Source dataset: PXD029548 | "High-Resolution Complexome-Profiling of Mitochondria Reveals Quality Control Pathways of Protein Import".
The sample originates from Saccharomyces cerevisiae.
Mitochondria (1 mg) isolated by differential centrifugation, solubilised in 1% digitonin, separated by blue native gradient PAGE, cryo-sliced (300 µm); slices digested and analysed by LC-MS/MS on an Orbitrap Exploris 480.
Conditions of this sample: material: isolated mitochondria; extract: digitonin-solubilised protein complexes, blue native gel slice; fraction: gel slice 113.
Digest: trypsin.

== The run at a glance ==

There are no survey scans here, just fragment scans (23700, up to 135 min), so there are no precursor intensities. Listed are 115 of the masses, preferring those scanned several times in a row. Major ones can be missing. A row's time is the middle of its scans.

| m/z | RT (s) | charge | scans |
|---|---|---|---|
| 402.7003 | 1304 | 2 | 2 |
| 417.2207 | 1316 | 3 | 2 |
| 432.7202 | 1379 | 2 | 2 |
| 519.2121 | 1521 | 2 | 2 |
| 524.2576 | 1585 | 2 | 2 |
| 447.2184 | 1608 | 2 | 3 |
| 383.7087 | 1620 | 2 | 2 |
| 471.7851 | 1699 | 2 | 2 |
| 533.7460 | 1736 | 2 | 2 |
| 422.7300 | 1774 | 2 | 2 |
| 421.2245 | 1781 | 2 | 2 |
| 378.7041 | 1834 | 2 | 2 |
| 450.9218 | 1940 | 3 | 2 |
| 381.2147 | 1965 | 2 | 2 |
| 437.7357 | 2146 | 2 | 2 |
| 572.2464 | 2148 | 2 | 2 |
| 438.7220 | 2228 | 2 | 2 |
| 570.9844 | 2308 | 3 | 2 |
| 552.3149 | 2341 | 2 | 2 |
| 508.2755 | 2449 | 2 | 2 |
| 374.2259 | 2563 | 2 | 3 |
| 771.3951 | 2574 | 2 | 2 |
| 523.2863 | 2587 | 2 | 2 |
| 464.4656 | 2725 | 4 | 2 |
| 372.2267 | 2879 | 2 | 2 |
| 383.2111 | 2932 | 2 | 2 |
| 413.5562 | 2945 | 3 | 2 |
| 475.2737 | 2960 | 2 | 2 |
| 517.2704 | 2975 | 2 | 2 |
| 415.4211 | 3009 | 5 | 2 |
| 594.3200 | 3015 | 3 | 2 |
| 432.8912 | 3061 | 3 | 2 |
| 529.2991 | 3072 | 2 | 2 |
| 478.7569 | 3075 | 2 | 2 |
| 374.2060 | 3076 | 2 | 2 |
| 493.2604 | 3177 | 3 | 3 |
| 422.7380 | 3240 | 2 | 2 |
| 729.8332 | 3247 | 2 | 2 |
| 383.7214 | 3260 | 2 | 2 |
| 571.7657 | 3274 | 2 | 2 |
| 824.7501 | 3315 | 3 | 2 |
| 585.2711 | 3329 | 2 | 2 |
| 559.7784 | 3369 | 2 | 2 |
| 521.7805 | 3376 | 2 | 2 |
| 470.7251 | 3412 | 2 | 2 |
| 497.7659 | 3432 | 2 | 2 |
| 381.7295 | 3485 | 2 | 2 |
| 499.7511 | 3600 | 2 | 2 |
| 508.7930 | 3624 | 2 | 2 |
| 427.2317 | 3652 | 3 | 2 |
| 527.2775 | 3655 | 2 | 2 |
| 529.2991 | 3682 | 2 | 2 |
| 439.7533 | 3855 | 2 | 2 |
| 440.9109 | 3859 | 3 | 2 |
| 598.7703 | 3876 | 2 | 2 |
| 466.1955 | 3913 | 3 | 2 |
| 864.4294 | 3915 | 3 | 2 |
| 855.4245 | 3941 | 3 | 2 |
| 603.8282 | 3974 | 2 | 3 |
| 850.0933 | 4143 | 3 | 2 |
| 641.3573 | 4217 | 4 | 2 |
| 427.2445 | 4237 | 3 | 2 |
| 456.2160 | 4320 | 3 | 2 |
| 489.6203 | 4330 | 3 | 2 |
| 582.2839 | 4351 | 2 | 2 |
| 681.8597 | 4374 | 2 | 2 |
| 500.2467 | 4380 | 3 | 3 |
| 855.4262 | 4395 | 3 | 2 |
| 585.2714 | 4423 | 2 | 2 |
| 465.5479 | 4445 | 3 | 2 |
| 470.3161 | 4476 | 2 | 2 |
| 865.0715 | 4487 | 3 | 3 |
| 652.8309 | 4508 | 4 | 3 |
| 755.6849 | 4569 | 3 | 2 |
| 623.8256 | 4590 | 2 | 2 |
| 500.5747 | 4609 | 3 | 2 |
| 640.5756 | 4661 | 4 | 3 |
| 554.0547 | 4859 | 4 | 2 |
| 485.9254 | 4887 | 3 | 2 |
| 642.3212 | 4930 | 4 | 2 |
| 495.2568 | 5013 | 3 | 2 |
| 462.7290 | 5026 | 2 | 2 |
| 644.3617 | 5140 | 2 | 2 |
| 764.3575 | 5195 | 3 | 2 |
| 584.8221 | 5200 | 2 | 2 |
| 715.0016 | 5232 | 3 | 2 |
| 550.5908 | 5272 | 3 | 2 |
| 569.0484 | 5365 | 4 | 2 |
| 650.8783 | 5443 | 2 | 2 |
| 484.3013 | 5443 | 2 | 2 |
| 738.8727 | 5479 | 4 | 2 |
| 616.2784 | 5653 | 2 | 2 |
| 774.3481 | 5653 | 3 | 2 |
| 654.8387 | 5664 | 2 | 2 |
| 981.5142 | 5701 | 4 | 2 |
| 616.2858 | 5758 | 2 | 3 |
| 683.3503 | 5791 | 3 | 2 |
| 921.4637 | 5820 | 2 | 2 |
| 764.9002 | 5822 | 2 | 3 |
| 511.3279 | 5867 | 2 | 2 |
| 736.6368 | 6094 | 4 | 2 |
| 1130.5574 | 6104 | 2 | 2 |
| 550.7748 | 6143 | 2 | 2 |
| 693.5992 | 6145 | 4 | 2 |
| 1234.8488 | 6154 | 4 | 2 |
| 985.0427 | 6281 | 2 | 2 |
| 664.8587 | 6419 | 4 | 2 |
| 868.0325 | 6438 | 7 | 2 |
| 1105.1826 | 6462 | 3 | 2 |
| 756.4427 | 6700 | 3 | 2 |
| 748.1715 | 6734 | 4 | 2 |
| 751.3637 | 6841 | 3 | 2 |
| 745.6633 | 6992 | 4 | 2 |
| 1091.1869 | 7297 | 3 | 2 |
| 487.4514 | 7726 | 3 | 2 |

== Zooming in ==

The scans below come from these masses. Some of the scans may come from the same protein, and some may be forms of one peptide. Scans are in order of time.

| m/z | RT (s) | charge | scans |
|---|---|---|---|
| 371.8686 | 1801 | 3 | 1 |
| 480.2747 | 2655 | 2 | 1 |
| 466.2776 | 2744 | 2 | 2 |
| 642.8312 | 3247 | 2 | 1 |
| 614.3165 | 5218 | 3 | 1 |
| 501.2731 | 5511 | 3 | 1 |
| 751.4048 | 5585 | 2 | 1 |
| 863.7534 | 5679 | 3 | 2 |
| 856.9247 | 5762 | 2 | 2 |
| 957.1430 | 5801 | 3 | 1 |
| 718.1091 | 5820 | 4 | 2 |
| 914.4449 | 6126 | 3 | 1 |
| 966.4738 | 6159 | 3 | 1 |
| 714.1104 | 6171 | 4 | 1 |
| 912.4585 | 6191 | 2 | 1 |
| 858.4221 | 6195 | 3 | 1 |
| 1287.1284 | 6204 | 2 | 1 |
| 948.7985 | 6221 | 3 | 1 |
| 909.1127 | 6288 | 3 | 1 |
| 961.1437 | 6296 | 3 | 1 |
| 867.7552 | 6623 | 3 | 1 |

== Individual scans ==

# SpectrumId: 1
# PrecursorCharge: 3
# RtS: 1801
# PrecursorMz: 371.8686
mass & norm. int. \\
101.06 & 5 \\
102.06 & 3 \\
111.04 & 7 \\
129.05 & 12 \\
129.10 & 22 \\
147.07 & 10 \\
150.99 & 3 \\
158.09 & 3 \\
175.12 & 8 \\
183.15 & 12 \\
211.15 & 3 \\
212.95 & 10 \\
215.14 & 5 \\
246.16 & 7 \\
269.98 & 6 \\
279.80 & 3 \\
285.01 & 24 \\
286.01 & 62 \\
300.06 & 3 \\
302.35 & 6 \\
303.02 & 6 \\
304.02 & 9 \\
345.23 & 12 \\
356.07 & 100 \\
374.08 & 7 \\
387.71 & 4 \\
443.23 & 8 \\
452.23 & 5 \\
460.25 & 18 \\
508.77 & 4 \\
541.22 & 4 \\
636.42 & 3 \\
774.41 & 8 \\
Explained peaks:
175.12,y1
246.16,y2
345.23,y3
460.25,y4
774.41,y7
387.71,y7++
452.23,y8++
508.77,y9++
211.15,b2
158.09,y1-NH3
443.23,y4-NH3
183.15,a2
102.06,imm E
Suggested sequence: PLEGEKDVAR (very strong, 99%)
Protein: L-lactate dehydrogenase (cytochrome) (CYB2, P00175)

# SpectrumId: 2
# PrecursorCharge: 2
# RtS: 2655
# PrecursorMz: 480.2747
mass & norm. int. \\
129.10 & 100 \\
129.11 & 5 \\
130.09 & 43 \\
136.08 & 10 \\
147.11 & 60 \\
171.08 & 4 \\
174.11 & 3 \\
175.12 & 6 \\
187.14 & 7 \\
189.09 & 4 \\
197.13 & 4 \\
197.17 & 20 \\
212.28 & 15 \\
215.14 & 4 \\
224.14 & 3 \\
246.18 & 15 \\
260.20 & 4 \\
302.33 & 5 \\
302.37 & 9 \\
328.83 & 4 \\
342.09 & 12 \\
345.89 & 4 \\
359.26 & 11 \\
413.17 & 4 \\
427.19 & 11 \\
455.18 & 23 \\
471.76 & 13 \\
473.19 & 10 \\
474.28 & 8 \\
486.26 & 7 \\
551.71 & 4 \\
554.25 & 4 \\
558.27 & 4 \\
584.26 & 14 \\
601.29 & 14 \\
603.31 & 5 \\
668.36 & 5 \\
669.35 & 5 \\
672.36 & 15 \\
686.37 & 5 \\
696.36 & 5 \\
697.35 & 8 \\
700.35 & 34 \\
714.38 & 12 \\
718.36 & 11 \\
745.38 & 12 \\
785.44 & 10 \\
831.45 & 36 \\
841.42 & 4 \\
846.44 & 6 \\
Explained peaks:
147.11,y1
246.18,y2
359.26,y3
718.36,y6
831.45,y7
486.26,b4
601.29,b5
714.38,b6
129.10,y1-H2O
130.09,y1-NH3
700.35,y6-H2O
584.26,b5-NH3
696.36,b6-H2O
697.35,b6-NH3
686.37,a6
471.76,p-NH3++
473.19,int. IT(fo)DD
Suggested sequence: KIT(fo)DDLVK (strong, 85%)
Protein: L-lactate dehydrogenase (cytochrome) (CYB2, P00175)

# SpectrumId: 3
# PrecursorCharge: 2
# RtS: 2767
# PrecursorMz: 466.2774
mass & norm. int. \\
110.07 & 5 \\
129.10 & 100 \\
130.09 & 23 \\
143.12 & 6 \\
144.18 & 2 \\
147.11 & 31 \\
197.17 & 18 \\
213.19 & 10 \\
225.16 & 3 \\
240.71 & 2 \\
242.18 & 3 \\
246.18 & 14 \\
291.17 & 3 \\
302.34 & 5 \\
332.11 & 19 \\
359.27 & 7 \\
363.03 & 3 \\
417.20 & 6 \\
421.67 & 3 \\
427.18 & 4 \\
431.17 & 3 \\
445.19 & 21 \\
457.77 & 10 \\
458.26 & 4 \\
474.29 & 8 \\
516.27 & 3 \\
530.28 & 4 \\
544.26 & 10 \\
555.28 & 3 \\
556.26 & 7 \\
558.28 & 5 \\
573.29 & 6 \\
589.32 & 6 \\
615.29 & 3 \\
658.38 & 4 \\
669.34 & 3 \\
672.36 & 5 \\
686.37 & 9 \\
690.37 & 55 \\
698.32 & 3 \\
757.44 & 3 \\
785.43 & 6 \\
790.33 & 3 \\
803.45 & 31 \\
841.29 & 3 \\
Relative to scan 2, this peptide measures about 27.99 Da lighter. Shared peaks include that scan's y1, y2 and y3. Shifted by that mass: that scan's b4 to 458.26, b5 to 573.29, b6 to 686.37, y6 to 690.37, y7 to 803.45.
Explained peaks:
147.11,y1
246.18,y2
359.27,y3
474.29,y4
589.32,y5
690.37,y6
803.45,y7
242.18,b2
458.26,b4
573.29,b5
686.37,b6
785.43,b7
129.10,y1-H2O
130.09,y1-NH3
672.36,y6-H2O
225.16,b2-NH3
555.28,b5-H2O
556.26,b5-NH3
669.34,b6-NH3
658.38,a6
757.44,a7
457.77,p-NH3++
332.11,int. TDD
445.19,int. ITDD
Suggested sequence: KITDDLVK (very strong, 99%)
Protein: L-lactate dehydrogenase (cytochrome) (CYB2, P00175)

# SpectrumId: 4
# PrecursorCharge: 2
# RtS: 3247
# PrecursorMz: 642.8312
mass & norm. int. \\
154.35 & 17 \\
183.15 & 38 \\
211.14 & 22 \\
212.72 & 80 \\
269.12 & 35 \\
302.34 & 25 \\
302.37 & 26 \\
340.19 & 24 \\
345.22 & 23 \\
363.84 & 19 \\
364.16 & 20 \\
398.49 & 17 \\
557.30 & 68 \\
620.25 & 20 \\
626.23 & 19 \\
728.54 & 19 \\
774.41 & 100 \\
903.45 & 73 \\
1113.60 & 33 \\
Explained peaks:
345.22,y3
774.41,y7
903.45,y8
1113.60,y10
557.30,y10++
269.12,b3
183.15,int. PL-CO
211.14,int. PL
340.19,int. PLE
Suggested sequence: GNPLEGEKDVAR (strong, 90%)
Protein: L-lactate dehydrogenase (cytochrome) (CYB2, P00175)

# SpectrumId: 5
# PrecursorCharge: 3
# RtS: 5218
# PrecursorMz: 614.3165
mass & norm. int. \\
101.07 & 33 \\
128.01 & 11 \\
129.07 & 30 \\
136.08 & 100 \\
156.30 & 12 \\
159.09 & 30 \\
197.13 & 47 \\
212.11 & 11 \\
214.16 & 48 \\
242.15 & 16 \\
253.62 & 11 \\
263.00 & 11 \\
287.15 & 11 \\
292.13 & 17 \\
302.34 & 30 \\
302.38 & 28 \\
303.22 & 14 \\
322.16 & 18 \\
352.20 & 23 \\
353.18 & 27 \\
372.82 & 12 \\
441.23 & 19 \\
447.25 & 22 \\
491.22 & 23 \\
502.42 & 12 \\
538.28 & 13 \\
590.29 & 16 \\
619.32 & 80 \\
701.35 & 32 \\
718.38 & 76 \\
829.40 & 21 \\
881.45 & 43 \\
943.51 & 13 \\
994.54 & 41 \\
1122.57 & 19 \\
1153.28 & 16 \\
Explained peaks:
303.22,y2
619.32,y5
718.38,y6
881.45,y7
441.23,y7++
994.54,y8
242.15,b2
352.20,b3-H2O
353.18,b3-NH3
538.28,b4-H2O
701.35,b5-H2O
829.40,b6-H2O
101.07,a1
214.16,a2
292.13,int. YQ
136.08,imm Y
159.09,imm W
Suggested sequence: QIQWYQLYVNSDRK (strong, 90%)
Protein: L-lactate dehydrogenase (cytochrome) (CYB2, P00175)

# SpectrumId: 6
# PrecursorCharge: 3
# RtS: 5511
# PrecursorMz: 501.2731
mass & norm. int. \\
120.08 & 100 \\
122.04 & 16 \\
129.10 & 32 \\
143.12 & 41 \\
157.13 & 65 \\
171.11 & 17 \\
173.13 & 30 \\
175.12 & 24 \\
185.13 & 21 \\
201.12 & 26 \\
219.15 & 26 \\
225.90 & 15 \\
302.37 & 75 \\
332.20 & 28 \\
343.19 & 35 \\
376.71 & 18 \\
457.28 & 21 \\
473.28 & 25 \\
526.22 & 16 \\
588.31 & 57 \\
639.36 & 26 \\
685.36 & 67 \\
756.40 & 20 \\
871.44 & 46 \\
Explained peaks:
175.12,y1
473.28,y4
588.31,y5
685.36,y6
343.19,y6++
756.40,y7
871.44,y8
185.13,b2
332.20,b3
157.13,a2
143.12,int. LG-CO
171.11,int. LG
173.13,int. VT-CO
201.12,int. VT
120.08,imm F
Suggested sequence: ALFVTVDAPS(fo)LGQR (strong, 90%)
Protein: L-lactate dehydrogenase (cytochrome) (CYB2, P00175)

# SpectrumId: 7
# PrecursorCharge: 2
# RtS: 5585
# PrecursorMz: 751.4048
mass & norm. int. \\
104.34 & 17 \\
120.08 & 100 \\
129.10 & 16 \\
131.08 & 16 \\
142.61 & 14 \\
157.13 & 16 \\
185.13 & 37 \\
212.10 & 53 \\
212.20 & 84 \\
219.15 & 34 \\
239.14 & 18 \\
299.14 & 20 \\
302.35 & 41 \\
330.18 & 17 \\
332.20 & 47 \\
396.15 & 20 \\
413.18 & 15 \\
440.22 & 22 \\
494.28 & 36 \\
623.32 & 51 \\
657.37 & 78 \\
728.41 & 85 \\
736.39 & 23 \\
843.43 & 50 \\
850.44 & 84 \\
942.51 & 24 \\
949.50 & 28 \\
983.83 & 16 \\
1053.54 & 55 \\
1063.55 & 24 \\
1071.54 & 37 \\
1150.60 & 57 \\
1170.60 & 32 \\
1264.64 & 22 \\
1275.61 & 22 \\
Explained peaks:
657.37,y6
728.41,y7
843.43,y8
1071.54,y10
1170.60,y11
185.13,b2
332.20,b3
942.51,b9
1053.54,y10-H2O
157.13,a2
120.08,imm F
Suggested sequence: ALFVT(fo)VDAPSLGQR (strong, 90%)
Protein: L-lactate dehydrogenase (cytochrome) (CYB2, P00175)

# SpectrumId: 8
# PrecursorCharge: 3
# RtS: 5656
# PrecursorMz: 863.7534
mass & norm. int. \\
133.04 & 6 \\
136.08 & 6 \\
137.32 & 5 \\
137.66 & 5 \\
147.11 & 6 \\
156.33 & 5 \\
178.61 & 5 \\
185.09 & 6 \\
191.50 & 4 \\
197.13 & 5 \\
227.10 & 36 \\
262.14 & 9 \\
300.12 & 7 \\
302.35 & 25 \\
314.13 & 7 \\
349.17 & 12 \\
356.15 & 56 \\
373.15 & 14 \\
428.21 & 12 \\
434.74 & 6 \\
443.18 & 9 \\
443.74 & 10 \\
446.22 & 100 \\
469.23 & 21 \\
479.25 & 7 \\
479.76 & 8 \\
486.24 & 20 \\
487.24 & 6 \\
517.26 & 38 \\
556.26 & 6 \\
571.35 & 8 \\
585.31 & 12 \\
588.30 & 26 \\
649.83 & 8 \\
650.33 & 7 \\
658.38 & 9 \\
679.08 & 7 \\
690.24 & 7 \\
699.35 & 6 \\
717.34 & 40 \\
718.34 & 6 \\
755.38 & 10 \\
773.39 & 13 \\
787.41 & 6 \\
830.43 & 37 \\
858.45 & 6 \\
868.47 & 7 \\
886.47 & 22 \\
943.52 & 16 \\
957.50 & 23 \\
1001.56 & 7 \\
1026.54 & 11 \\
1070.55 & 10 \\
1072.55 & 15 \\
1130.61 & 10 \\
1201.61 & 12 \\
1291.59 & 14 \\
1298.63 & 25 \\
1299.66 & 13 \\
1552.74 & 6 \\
Explained peaks:
147.11,y1
262.14,y2
349.17,y3
446.22,y4
517.26,y5
588.30,y6
717.34,y7
830.43,y8
943.52,y9
1072.55,y10
1201.61,y11
1298.63,y12
649.83,y12++
197.13,b2
585.31,b5
773.39,b7
886.47,b8
957.50,b9
1291.59,b12
428.21,y4-H2O
755.38,b7-H2O
868.47,b8-H2O
1026.54,b10-H2O
185.09,int. SP
227.10,int. PE
300.12,int. PSD
314.13,int. SPE
356.15,int. PEE
373.15,int. PQM(ox)
443.18,int. SPEE
469.23,int. PEEI
486.24,int. PQM(ox)I
133.04,imm C(cam)
Suggested sequence: VPQM(ox)ISTLASC(cam)SPEEIIEAAPSDK (very strong, 98%)
Protein: L-lactate dehydrogenase (cytochrome) (CYB2, P00175)

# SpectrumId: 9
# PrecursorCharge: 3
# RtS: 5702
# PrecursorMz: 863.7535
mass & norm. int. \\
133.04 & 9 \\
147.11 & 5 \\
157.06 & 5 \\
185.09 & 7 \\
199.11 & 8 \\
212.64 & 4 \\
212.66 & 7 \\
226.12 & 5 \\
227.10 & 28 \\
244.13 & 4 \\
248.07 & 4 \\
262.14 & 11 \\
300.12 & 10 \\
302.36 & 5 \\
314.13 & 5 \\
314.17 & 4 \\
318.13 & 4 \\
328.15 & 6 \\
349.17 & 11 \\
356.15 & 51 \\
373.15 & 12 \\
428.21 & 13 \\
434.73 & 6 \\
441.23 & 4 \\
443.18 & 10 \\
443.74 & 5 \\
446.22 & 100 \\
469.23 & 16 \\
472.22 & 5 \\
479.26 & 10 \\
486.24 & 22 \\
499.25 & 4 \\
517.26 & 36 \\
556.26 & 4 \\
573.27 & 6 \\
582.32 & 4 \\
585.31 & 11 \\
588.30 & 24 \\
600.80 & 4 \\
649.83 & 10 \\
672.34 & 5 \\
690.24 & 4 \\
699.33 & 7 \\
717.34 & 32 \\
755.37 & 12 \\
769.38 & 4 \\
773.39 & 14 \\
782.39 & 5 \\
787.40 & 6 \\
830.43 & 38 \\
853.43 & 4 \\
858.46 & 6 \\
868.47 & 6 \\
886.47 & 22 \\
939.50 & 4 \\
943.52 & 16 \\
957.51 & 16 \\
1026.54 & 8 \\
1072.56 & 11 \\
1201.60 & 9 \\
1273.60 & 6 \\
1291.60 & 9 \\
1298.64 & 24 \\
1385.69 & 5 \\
The same precursor as scan 8. Shared peaks include scan 8's y6, y7, y8, y9, y10, y11, y12 and y12++.
Explained peaks:
147.11,y1
262.14,y2
349.17,y3
446.22,y4
517.26,y5
588.30,y6
717.34,y7
830.43,y8
943.52,y9
1072.56,y10
1201.60,y11
1298.64,y12
649.83,y12++
1385.69,y13
472.22,b4
585.31,b5
672.34,b6
773.39,b7
886.47,b8
957.51,b9
1291.60,b12
244.13,y2-H2O
428.21,y4-H2O
499.25,y5-H2O
699.33,y7-H2O
755.37,b7-H2O
868.47,b8-H2O
939.50,b9-H2O
1026.54,b10-H2O
1273.60,b12-H2O
185.09,int. SP
199.11,int. PE-CO
226.12,int. PQ
227.10,int. PE
248.07,int. SC(cam)
300.12,int. PSD
314.13,int. SPE
314.17,int. IEA
356.15,int. PEE
373.15,int. PQM(ox)
443.18,int. SPEE
469.23,int. PEEI
486.24,int. PQM(ox)I
573.27,int. PQM(ox)IS
133.04,imm C(cam)
Suggested sequence: VPQM(ox)ISTLASC(cam)SPEEIIEAAPSDK (very strong, 99%)
Protein: L-lactate dehydrogenase (cytochrome) (CYB2, P00175)

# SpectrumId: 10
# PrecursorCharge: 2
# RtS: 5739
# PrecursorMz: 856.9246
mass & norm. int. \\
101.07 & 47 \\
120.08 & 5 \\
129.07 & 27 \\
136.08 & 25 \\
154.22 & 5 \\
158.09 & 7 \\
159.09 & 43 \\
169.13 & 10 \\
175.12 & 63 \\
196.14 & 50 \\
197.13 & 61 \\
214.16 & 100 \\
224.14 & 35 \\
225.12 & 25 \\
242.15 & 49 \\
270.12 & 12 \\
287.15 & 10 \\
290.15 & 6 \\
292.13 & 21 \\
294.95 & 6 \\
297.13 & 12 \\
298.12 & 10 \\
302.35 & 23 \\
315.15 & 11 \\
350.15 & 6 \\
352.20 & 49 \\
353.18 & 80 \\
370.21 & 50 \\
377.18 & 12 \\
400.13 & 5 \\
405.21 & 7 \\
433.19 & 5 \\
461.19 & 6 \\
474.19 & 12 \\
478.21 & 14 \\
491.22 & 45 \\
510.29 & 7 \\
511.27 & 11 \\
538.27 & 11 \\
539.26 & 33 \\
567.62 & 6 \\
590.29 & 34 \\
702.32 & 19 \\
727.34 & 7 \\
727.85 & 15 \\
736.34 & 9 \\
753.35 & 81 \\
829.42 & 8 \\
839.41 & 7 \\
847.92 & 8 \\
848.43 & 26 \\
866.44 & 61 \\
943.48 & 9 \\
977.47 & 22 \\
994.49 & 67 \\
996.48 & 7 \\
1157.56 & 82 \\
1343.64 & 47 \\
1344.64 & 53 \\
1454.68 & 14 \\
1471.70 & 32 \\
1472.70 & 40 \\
Compared with scan 5, the neutral mass is about 128.09 Da lighter. Recurring here: that scan's b2. Shifted by that mass: that scan's y2 to 175.12 (y1 here), y5 to 491.22 (y4 here), y6 to 590.29 (y5 here), y7 to 753.35 (y6 here), y8 to 866.44 (y7 here).
Explained peaks:
175.12,y1
290.15,y2
377.18,y3
491.22,y4
590.29,y5
753.35,y6
866.44,y7
994.49,y8
1157.56,y9
1343.64,y10
1471.70,y11
242.15,b2
370.21,b3
158.09,y1-NH3
474.19,y4-NH3
977.47,y8-NH3
1454.68,y11-NH3
727.34,y11-H2O++
224.14,b2-H2O
225.12,b2-NH3
352.20,b3-H2O
353.18,b3-NH3
538.27,b4-H2O
539.26,b4-NH3
702.32,b5-NH3
101.07,a1
214.16,a2
847.92,p-H2O++
287.15,int. QW-CO
292.13,int. YQ
315.15,int. QW
350.15,int. WY
405.21,int. YQL
478.21,int. QWY
136.08,imm Y
159.09,imm W
1344.64,y10 13C
1472.70,y11 13C
Suggested sequence: QIQWYQLYVNSDR (very strong, 99%)
Protein: L-lactate dehydrogenase (cytochrome) (CYB2, P00175)

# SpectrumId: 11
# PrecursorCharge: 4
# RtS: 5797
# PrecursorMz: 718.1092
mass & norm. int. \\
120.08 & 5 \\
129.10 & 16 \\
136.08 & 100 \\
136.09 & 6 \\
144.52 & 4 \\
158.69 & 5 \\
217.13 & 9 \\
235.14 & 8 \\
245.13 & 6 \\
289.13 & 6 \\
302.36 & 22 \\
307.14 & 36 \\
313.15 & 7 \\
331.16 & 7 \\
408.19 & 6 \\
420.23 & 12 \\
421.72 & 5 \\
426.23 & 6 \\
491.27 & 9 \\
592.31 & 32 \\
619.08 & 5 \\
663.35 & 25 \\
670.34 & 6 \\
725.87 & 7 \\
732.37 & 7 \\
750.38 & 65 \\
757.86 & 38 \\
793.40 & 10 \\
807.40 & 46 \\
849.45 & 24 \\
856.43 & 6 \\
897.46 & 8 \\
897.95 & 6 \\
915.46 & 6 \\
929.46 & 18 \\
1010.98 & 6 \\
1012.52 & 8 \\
Explained peaks:
307.14,y2
420.23,y3
491.27,y4
592.31,y5
663.35,y6
750.38,y7
849.45,y8
1012.52,y9
897.46,y16++
757.86,b14++
807.40,b15++
929.46,b17++
1010.98,b18++
129.10,y1-H2O
289.13,y2-H2O
732.37,y7-H2O
217.13,int. PF-CO
245.13,int. PF
331.16,int. SATA
408.19,int. PFY
120.08,imm F
136.08,imm Y
Suggested sequence: KVDISTDM(ox)LGSHVDVPFYVSATALC(cam)K (strong, 90%)
Protein: L-lactate dehydrogenase (cytochrome) (CYB2, P00175)

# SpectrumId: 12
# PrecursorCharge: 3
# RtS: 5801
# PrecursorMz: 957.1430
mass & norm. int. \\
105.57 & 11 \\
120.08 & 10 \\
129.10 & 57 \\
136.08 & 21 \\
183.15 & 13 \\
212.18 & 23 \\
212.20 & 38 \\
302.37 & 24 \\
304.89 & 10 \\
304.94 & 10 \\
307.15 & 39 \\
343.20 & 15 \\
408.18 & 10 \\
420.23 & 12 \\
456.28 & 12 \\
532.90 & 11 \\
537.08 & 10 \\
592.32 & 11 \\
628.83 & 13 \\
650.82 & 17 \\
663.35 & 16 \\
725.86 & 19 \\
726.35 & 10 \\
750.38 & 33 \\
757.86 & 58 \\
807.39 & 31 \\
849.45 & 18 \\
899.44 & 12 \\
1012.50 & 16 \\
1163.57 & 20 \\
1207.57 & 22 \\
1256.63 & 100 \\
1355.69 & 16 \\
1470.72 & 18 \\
The same neutral mass as scan 11, at another charge and at about the same time. Shared peaks include that scan's b15++, y2, y3, y5, y6, y7, y8 and y9.
Explained peaks:
307.15,y2
420.23,y3
592.32,y5
663.35,y6
750.38,y7
849.45,y8
1012.50,y9
1256.63,y11
628.83,y11++
1355.69,y12
1470.72,y13
1207.57,y22++
343.20,b3
456.28,b4
1163.57,b11
650.82,b12++
757.86,b14++
807.39,b15++
129.10,y1-H2O
120.08,imm F
136.08,imm Y
Suggested sequence: KVDISTDM(ox)LGSHVDVPFYVSATALC(cam)K (very strong, 99%)
Protein: L-lactate dehydrogenase (cytochrome) (CYB2, P00175)

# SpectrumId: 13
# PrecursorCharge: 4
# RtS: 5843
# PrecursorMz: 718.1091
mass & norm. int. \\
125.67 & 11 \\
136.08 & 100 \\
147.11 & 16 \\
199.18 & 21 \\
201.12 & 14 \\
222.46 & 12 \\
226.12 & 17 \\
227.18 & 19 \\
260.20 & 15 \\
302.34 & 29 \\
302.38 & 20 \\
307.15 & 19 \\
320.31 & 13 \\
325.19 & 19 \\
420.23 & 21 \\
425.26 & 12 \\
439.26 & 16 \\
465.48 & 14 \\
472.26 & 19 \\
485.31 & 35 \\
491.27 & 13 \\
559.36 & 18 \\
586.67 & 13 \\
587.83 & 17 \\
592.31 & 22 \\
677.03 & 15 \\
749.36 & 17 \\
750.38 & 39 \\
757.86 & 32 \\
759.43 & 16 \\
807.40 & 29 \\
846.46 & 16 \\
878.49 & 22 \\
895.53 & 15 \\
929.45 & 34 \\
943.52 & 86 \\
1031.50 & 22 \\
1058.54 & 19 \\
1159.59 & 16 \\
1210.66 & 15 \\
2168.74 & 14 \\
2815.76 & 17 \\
The same neutral mass as scan 12, at another charge. Shared peaks include that scan's b14++, b15++, y2, y3, y5 and y7.
Explained peaks:
147.11,y1
307.15,y2
420.23,y3
491.27,y4
592.31,y5
750.38,y7
1159.59,y10
757.86,b14++
807.40,b15++
929.45,b17++
325.19,b3-H2O
439.26,b4-NH3
749.36,b14-NH3++
201.12,int. IS
136.08,imm Y
Suggested sequence: KVDISTDM(ox)LGSHVDVPFYVSATALC(cam)K (strong, 90%)
Protein: L-lactate dehydrogenase (cytochrome) (CYB2, P00175)

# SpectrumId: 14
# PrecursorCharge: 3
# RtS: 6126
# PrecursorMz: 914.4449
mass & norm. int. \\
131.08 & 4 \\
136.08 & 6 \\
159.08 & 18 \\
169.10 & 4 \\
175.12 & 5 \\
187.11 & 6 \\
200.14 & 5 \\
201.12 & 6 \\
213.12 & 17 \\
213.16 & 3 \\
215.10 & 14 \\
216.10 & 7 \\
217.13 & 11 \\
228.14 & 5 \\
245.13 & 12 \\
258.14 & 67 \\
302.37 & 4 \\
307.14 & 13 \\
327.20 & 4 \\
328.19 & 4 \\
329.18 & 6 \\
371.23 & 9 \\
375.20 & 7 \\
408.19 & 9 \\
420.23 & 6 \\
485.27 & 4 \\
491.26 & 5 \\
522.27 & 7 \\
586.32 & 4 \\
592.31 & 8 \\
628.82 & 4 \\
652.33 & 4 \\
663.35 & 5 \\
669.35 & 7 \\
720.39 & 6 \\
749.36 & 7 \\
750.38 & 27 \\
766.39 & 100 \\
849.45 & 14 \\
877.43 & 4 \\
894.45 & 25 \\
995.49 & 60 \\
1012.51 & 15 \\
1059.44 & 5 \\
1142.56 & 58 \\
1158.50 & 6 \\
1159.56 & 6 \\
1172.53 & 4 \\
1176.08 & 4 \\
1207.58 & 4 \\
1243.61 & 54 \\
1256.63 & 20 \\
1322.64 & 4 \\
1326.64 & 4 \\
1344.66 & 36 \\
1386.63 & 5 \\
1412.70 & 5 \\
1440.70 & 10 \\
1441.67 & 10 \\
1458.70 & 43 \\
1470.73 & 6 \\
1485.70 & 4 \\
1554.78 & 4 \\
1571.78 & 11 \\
Against scan 12, the neutral mass is about 128.09 Da lighter. The peaks in common include scan 12's y6, y7, y8, y9, y11, y11++, y13 and y22++. Moved by the same mass: scan 12's b3 to 215.10 (b2 here), b4 to 328.19 (b3 here).
Explained peaks:
307.14,y2
420.23,y3
491.26,y4
592.31,y5
663.35,y6
750.38,y7
849.45,y8
1012.51,y9
1256.63,y11
628.82,y11++
1470.73,y13
1207.58,y22++
215.10,b2
328.19,b3
1172.53,b11
1386.63,b13
1485.70,b14
995.49,y9-NH3
1142.56,y10-NH3
669.35,y12-H2O++
187.11,a2
258.14,int. LGS
408.19,int. PFY
136.08,imm Y
Suggested sequence: VDISTDM(ox)LGSHVDVPFYVSATALC(cam)K (very strong, 99%)
Protein: L-lactate dehydrogenase (cytochrome) (CYB2, P00175)

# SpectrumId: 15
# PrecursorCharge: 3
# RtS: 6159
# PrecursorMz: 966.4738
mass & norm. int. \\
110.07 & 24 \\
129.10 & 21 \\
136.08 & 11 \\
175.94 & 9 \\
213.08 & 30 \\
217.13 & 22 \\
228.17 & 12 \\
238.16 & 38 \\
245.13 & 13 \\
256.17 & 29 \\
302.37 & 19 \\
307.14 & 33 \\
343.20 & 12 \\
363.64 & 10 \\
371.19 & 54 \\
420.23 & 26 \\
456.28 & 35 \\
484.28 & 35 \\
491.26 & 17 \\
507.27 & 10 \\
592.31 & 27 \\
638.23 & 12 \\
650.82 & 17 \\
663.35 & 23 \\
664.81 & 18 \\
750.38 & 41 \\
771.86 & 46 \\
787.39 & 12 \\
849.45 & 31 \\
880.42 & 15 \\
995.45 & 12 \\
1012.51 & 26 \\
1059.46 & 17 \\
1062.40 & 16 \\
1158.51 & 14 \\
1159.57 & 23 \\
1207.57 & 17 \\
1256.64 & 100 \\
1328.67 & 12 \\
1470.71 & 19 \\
Relative to scan 11, this peptide measures about 27.99 Da heavier. Recurring here: scan 11's y2, y3, y4, y5, y6, y7, y8 and y9. Shifted by that mass, divided by the ion's charge: that scan's b14++ to 771.86.
Explained peaks:
307.14,y2
420.23,y3
491.26,y4
592.31,y5
663.35,y6
750.38,y7
849.45,y8
1012.51,y9
1159.57,y10
1256.64,y11
1470.71,y13
1207.57,y22++
256.17,b2
371.19,b3
484.28,b4
787.39,b7
664.81,b12++
771.86,b14++
238.16,b2-H2O
129.10,a1
228.17,a2
343.20,a3
456.28,a4
217.13,int. PF-CO
245.13,int. PF
110.07,imm H
136.08,imm Y
Suggested sequence: (fo)-KVDISTDM(ox)LGSHVDVPFYVSATALC(cam)K (moderate, 75%) / KVDIS(fo)TDM(ox)LGSHVDVPFYVSATALC(cam)K (very weak, 5%)
Protein: L-lactate dehydrogenase (cytochrome) (CYB2, P00175), if the peptide is right

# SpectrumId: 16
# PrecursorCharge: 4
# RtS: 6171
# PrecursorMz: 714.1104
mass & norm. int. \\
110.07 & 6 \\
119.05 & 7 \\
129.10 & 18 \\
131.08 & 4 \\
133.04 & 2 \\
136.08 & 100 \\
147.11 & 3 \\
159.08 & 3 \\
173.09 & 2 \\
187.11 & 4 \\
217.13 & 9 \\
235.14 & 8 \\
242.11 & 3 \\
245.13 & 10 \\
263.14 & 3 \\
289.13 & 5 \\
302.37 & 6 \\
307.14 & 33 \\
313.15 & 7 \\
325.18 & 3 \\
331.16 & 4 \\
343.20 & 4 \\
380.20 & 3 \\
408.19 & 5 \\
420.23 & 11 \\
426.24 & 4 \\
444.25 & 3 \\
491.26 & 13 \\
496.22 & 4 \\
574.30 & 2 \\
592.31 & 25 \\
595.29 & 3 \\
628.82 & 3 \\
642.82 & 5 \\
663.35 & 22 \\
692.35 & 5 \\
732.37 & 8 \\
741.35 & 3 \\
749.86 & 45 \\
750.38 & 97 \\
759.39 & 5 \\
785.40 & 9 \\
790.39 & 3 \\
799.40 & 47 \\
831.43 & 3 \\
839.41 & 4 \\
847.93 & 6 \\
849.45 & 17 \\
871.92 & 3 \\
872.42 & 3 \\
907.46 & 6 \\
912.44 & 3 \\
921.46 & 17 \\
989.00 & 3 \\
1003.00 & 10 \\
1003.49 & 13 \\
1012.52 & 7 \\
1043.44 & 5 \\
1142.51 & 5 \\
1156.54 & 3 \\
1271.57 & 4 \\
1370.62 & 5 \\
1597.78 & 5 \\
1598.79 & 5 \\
Compared with scan 12, this peptide measures about 15.99 Da lighter. The peaks in common include scan 12's y2, y3, y5, y6, y7, y8, y9 and y11++. Shifted by that mass, divided by the ion's charge: that scan's b12++ to 642.82, b14++ to 749.86, b15++ to 799.40.
Explained peaks:
147.11,y1
307.14,y2
420.23,y3
491.26,y4
592.31,y5
663.35,y6
750.38,y7
849.45,y8
1012.52,y9
628.82,y11++
785.40,y14++
343.20,b3
759.39,b7
380.20,b7++
642.82,b12++
692.35,b13++
749.86,b14++
1597.78,b15
799.40,b15++
847.93,b16++
921.46,b17++
1003.00,b18++
129.10,y1-H2O
289.13,y2-H2O
574.30,y5-H2O
732.37,y7-H2O
831.43,y8-H2O
325.18,b3-H2O
872.42,b8-H2O
741.35,b14-NH3++
790.39,b15-H2O++
839.41,b16-NH3++
131.08,int. SA-CO
159.08,int. SA
173.09,int. AT
187.11,int. VS
217.13,int. PF-CO
235.14,int. YV-CO
245.13,int. PF
263.14,int. YV
331.16,int. SATA
408.19,int. PFY
110.07,imm H
133.04,imm C(cam)
136.08,imm Y
1003.49,b18++ 13C
1598.79,b15 13C
Suggested sequence: KVDISTDMLGSHVDVPFYVSATALC(cam)K (very strong, 99%)
Protein: L-lactate dehydrogenase (cytochrome) (CYB2, P00175)

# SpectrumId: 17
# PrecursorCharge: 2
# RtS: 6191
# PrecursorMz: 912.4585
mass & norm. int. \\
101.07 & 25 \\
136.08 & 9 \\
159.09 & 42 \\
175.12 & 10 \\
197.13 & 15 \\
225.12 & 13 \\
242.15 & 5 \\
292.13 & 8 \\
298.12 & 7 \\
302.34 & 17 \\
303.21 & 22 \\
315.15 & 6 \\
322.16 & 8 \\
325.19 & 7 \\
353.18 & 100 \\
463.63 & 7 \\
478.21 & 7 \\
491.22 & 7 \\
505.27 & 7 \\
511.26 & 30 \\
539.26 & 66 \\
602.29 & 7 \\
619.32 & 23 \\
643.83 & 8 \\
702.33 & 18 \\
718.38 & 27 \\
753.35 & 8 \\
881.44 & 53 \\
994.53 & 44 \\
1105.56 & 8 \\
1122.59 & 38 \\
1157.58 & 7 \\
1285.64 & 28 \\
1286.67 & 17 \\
Relative to scan 5, the neutral mass is about 17.03 Da lighter. Recurring here: that scan's y2, y5, y6, y7 and y8. Shifted by that mass: that scan's b2 to 225.12.
Explained peaks:
303.21,y2
505.27,y4
619.32,y5
718.38,y6
881.44,y7
994.53,y8
1122.59,y9
1285.64,y10
225.12,b2
353.18,b3
539.26,b4
702.33,b5
602.29,y5-NH3
1105.56,y9-NH3
197.13,a2
325.19,a3
242.15,int. IQ
292.13,int. YQ
315.15,int. QW
478.21,int. QWY
101.07,imm Q
136.08,imm Y
159.09,imm W
Suggested sequence: (pyro)-QIQWYQLYVNSDRK (very strong, 99%)
Protein: L-lactate dehydrogenase (cytochrome) (CYB2, P00175)

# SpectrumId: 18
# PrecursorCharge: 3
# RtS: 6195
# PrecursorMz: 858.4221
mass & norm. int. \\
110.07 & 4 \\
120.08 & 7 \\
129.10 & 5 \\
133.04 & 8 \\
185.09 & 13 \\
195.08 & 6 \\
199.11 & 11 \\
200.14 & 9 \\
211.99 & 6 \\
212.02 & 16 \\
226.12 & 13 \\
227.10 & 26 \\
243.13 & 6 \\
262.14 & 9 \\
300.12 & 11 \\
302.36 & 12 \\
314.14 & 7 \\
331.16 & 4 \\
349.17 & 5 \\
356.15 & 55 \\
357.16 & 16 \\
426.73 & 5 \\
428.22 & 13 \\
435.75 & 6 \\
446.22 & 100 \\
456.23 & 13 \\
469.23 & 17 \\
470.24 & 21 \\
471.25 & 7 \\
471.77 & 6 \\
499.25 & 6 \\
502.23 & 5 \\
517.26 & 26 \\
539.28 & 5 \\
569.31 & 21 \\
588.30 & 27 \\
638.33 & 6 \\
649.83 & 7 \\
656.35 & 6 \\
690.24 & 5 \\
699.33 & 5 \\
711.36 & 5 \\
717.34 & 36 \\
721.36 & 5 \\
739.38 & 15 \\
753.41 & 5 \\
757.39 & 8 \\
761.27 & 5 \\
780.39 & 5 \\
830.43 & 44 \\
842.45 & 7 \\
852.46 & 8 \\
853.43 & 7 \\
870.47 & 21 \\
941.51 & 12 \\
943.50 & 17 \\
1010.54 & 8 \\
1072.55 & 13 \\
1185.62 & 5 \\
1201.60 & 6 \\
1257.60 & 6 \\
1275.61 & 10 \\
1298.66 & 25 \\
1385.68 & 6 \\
Against scan 8, the neutral mass is about 15.99 Da lighter. The peaks in common include that scan's y5, y6, y7, y8, y9, y10, y11 and y12++. Shifted by that mass: that scan's b5 to 569.31, b7 to 757.39, b8 to 870.47, b9 to 941.51, b12 to 1275.61.
Explained peaks:
262.14,y2
349.17,y3
446.22,y4
517.26,y5
588.30,y6
717.34,y7
830.43,y8
943.50,y9
1072.55,y10
1201.60,y11
1298.66,y12
649.83,y12++
1385.68,y13
456.23,b4
569.31,b5
656.35,b6
757.39,b7
870.47,b8
941.51,b9
1275.61,b12
129.10,y1-H2O
331.16,y3-H2O
428.22,y4-H2O
499.25,y5-H2O
699.33,y7-H2O
638.33,b6-H2O
739.38,b7-H2O
852.46,b8-H2O
1010.54,b10-H2O
1257.60,b12-H2O
185.09,int. SP
199.11,int. PE-CO
226.12,int. PQ
227.10,int. PE
243.13,int. EI
300.12,int. PSD
314.14,int. SPE
356.15,int. PEE
357.16,int. PQM
469.23,int. PEEI
470.24,int. PQMI
711.36,int. PEEIIE
133.04,imm C(cam)
Suggested sequence: VPQMISTLASC(cam)SPEEIIEAAPSDK (very strong, 99%)
Protein: L-lactate dehydrogenase (cytochrome) (CYB2, P00175)

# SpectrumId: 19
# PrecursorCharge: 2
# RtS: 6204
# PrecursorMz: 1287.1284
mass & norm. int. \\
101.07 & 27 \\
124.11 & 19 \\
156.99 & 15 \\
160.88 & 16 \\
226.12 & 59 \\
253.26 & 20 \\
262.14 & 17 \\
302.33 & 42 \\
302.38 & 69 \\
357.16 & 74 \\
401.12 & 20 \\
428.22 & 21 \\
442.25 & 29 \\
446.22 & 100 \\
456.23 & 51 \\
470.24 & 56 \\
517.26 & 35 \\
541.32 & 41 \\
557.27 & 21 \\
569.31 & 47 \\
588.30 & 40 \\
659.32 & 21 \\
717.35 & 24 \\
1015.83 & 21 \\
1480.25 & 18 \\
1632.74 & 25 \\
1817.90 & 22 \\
The same neutral mass as scan 18, at another charge and at about the same time. The peaks in common include scan 18's b4, b5, y2, y4, y5, y6 and y7.
Explained peaks:
262.14,y2
446.22,y4
517.26,y5
588.30,y6
717.35,y7
1632.74,y15
456.23,b4
569.31,b5
428.22,y4-H2O
541.32,a5
357.16,int. PQM
470.24,int. PQMI
557.27,int. PQMIS
101.07,imm Q
Suggested sequence: VPQMISTLASC(cam)SPEEIIEAAPSDK (strong, 90%)
Protein: L-lactate dehydrogenase (cytochrome) (CYB2, P00175)

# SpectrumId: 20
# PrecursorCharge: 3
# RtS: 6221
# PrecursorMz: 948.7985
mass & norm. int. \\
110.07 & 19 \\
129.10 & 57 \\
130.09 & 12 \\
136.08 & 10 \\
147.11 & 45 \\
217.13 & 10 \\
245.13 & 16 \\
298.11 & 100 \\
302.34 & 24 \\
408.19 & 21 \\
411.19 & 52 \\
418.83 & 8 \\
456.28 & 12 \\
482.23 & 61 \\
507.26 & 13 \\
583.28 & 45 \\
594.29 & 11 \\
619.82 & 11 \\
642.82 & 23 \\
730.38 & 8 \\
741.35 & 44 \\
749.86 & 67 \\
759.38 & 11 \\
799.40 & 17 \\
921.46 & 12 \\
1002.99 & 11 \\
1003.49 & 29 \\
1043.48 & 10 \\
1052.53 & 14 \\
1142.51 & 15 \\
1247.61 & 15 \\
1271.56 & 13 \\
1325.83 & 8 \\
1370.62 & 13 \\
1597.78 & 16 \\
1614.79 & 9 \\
Relative to scan 16, this peptide measures about 9.04 Da lighter. The peaks in common include scan 16's b7, b12++, b14++, b15, b15++, b17++, b18++ and y1. Shifted by that mass: that scan's y2 to 298.11, y3 to 411.19, y4 to 482.23, y5 to 583.28, y7 to 741.35.
Explained peaks:
147.11,y1
298.11,y2
411.19,y3
482.23,y4
583.28,y5
741.35,y7
1247.61,y11
456.28,b4
759.38,b7
642.82,b12++
749.86,b14++
1597.78,b15
799.40,b15++
921.46,b17++
1002.99,b18++
1052.53,b19++
129.10,y1-H2O
130.09,y1-NH3
217.13,int. PF-CO
245.13,int. PF
408.19,int. PFY
507.26,int. VPFY
594.29,int. PFYVS
110.07,imm H
136.08,imm Y
Suggested sequence: KVDISTDMLGSHVDVPFYVSATALC(triox)K (strong, 90%)
Protein: L-lactate dehydrogenase (cytochrome) (CYB2, P00175)

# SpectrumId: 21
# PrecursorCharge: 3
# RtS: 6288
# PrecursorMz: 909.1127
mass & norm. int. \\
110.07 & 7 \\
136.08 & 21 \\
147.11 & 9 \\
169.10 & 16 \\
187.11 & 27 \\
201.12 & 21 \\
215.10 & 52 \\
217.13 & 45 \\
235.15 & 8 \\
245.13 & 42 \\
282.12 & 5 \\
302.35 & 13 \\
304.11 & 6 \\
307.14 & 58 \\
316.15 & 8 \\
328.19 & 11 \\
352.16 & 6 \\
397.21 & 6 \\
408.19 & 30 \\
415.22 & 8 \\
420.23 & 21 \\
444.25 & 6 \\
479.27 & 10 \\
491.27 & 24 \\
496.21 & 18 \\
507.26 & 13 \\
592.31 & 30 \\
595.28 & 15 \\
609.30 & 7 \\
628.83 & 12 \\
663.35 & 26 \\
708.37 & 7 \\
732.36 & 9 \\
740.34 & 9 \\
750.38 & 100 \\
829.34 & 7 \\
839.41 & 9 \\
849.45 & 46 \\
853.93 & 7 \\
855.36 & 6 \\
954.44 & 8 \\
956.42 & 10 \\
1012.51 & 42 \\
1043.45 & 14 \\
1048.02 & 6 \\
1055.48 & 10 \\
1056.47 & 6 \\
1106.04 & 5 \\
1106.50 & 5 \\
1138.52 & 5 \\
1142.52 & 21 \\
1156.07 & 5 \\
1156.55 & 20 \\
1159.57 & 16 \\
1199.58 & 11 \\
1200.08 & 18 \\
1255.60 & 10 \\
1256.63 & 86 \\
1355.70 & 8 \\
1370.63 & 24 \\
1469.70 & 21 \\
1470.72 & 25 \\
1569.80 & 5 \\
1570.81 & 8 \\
Against scan 14, the neutral mass is about 16.00 Da lighter. Shared peaks include scan 14's y5, y6, y7, y8, y9, y11, y11++ and y13. Moved by the same mass, divided by the ion's charge: scan 14's b11 to 1156.55, b13 to 1370.63, b14 to 1469.70, y22++ to 1199.58.
Explained peaks:
147.11,y1
307.14,y2
420.23,y3
491.27,y4
592.31,y5
663.35,y6
750.38,y7
849.45,y8
1012.51,y9
1159.57,y10
1256.63,y11
628.83,y11++
1355.70,y12
1470.72,y13
1569.80,y14
853.93,y15++
1048.02,y19++
1156.07,y21++
1199.58,y22++
215.10,b2
328.19,b3
415.22,b4
1156.55,b11
1255.60,b12
1370.63,b13
1469.70,b14
732.36,y7-H2O
397.21,b4-H2O
1138.52,b11-H2O
187.11,a2
201.12,int. IS
217.13,int. PF-CO
245.13,int. PF
282.12,int. GSH
304.11,int. STD
316.15,int. DIS
352.16,int. HVD
408.19,int. PFY
507.26,int. VPFY
110.07,imm H
136.08,imm Y
1200.08,y22++ 13C
1570.81,y14 13C
Suggested sequence: VDISTDMLGSHVDVPFYVSATALC(cam)K (very strong, 99%)
Protein: L-lactate dehydrogenase (cytochrome) (CYB2, P00175)

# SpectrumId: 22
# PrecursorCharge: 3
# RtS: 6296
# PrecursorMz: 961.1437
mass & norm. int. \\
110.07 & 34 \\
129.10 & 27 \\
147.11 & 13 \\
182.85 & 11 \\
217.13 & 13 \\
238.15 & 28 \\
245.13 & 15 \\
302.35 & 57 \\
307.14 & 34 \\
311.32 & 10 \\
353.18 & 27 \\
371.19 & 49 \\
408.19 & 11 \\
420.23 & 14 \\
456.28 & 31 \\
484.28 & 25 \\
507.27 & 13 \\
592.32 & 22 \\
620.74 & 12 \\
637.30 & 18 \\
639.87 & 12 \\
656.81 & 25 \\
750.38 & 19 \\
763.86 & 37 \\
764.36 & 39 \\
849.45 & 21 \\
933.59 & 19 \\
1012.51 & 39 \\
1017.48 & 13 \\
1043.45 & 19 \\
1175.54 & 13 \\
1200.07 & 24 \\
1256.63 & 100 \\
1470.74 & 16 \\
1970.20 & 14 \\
Against scan 16, the neutral mass is about 28.00 Da heavier. Shared peaks include scan 16's y1, y2, y3, y7, y8 and y9. Moved by the same mass, divided by the ion's charge: that scan's b3 to 371.19, b12++ to 656.81, b14++ to 763.86.
Explained peaks:
147.11,y1
307.14,y2
420.23,y3
750.38,y7
849.45,y8
1012.51,y9
1256.63,y11
1470.74,y13
371.19,b3
484.28,b4
656.81,b12++
763.86,b14++
238.15,b2-H2O
353.18,b3-H2O
129.10,a1
456.28,a4
245.13,int. ML
408.19,int. PFY
110.07,imm H
764.36,b14++ 13C
Suggested sequence: (fo)-KVDISTDMLGSHVDVPFYVSATALC(cam)K (strong, 85%)
Protein: L-lactate dehydrogenase (cytochrome) (CYB2, P00175)

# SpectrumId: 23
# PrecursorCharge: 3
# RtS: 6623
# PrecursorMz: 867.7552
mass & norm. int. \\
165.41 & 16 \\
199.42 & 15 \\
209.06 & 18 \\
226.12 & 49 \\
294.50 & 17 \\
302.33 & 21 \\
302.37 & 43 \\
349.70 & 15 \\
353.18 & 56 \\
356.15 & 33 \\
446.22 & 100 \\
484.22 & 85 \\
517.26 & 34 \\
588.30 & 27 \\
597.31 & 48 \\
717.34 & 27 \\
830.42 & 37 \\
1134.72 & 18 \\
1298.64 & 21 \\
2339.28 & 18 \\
Explained peaks:
446.22,y4
517.26,y5
588.30,y6
717.34,y7
830.42,y8
1298.64,y12
353.18,b3
484.22,b4
597.31,b5
356.15,int. PEE
Suggested sequence: (fo)-VPQMISTLASC(cam)SPEEIIEAAPSDK (weak, 40%)
Protein: L-lactate dehydrogenase (cytochrome) (CYB2, P00175), if the peptide is right

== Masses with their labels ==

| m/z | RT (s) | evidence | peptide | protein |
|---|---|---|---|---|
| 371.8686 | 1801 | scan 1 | PLEGEKDVAR | CYB2 |
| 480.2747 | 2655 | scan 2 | KIT(fo)DDLVK | CYB2 |
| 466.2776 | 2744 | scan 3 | KITDDLVK | CYB2 |
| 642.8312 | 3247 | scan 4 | GNPLEGEKDVAR | CYB2 |
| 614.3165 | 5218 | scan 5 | QIQWYQLYVNSDRK | CYB2 |
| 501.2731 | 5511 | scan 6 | ALFVTVDAPS(fo)LGQR | CYB2 |
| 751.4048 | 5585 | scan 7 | ALFVT(fo)VDAPSLGQR | CYB2 |
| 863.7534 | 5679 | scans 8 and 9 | VPQM(ox)ISTLASC(cam)SPEEIIEAAPSDK | CYB2 |
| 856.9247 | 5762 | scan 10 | QIQWYQLYVNSDR | CYB2 |
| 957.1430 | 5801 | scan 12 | KVDISTDM(ox)LGSHVDVPFYVSATALC(cam)K | CYB2 |
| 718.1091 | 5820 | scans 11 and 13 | KVDISTDM(ox)LGSHVDVPFYVSATALC(cam)K | CYB2 |
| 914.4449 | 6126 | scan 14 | VDISTDM(ox)LGSHVDVPFYVSATALC(cam)K | CYB2 |
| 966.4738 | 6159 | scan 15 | (fo)-KVDISTDM(ox)LGSHVDVPFYVSATALC(cam)K (uncertain) | CYB2, if the peptide is right |
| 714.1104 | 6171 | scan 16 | KVDISTDMLGSHVDVPFYVSATALC(cam)K | CYB2 |
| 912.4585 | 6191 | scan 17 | (pyro)-QIQWYQLYVNSDRK | CYB2 |
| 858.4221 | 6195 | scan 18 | VPQMISTLASC(cam)SPEEIIEAAPSDK | CYB2 |
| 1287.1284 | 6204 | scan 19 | VPQMISTLASC(cam)SPEEIIEAAPSDK | CYB2 |
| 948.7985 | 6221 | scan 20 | KVDISTDMLGSHVDVPFYVSATALC(triox)K | CYB2 |
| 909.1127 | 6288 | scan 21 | VDISTDMLGSHVDVPFYVSATALC(cam)K | CYB2 |
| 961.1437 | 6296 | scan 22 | (fo)-KVDISTDMLGSHVDVPFYVSATALC(cam)K | CYB2 |
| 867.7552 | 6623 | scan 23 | (fo)-VPQMISTLASC(cam)SPEEIIEAAPSDK (only a guess) | CYB2, if the peptide is right |

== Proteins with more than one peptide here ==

- Scans 1, 2, 3, 4, 5, 6, 7, 8, 9, 10, 11, 12, 13, 14, 16, 17, 18, 19, 20, 21 and 22: 9 peptides of L-lactate dehydrogenase (cytochrome) (CYB2, P00175). These scans cover residues 256-281, 283-294, 303-347 and 356-369 of its 591 residues. Scans 15 and 23 may belong here too.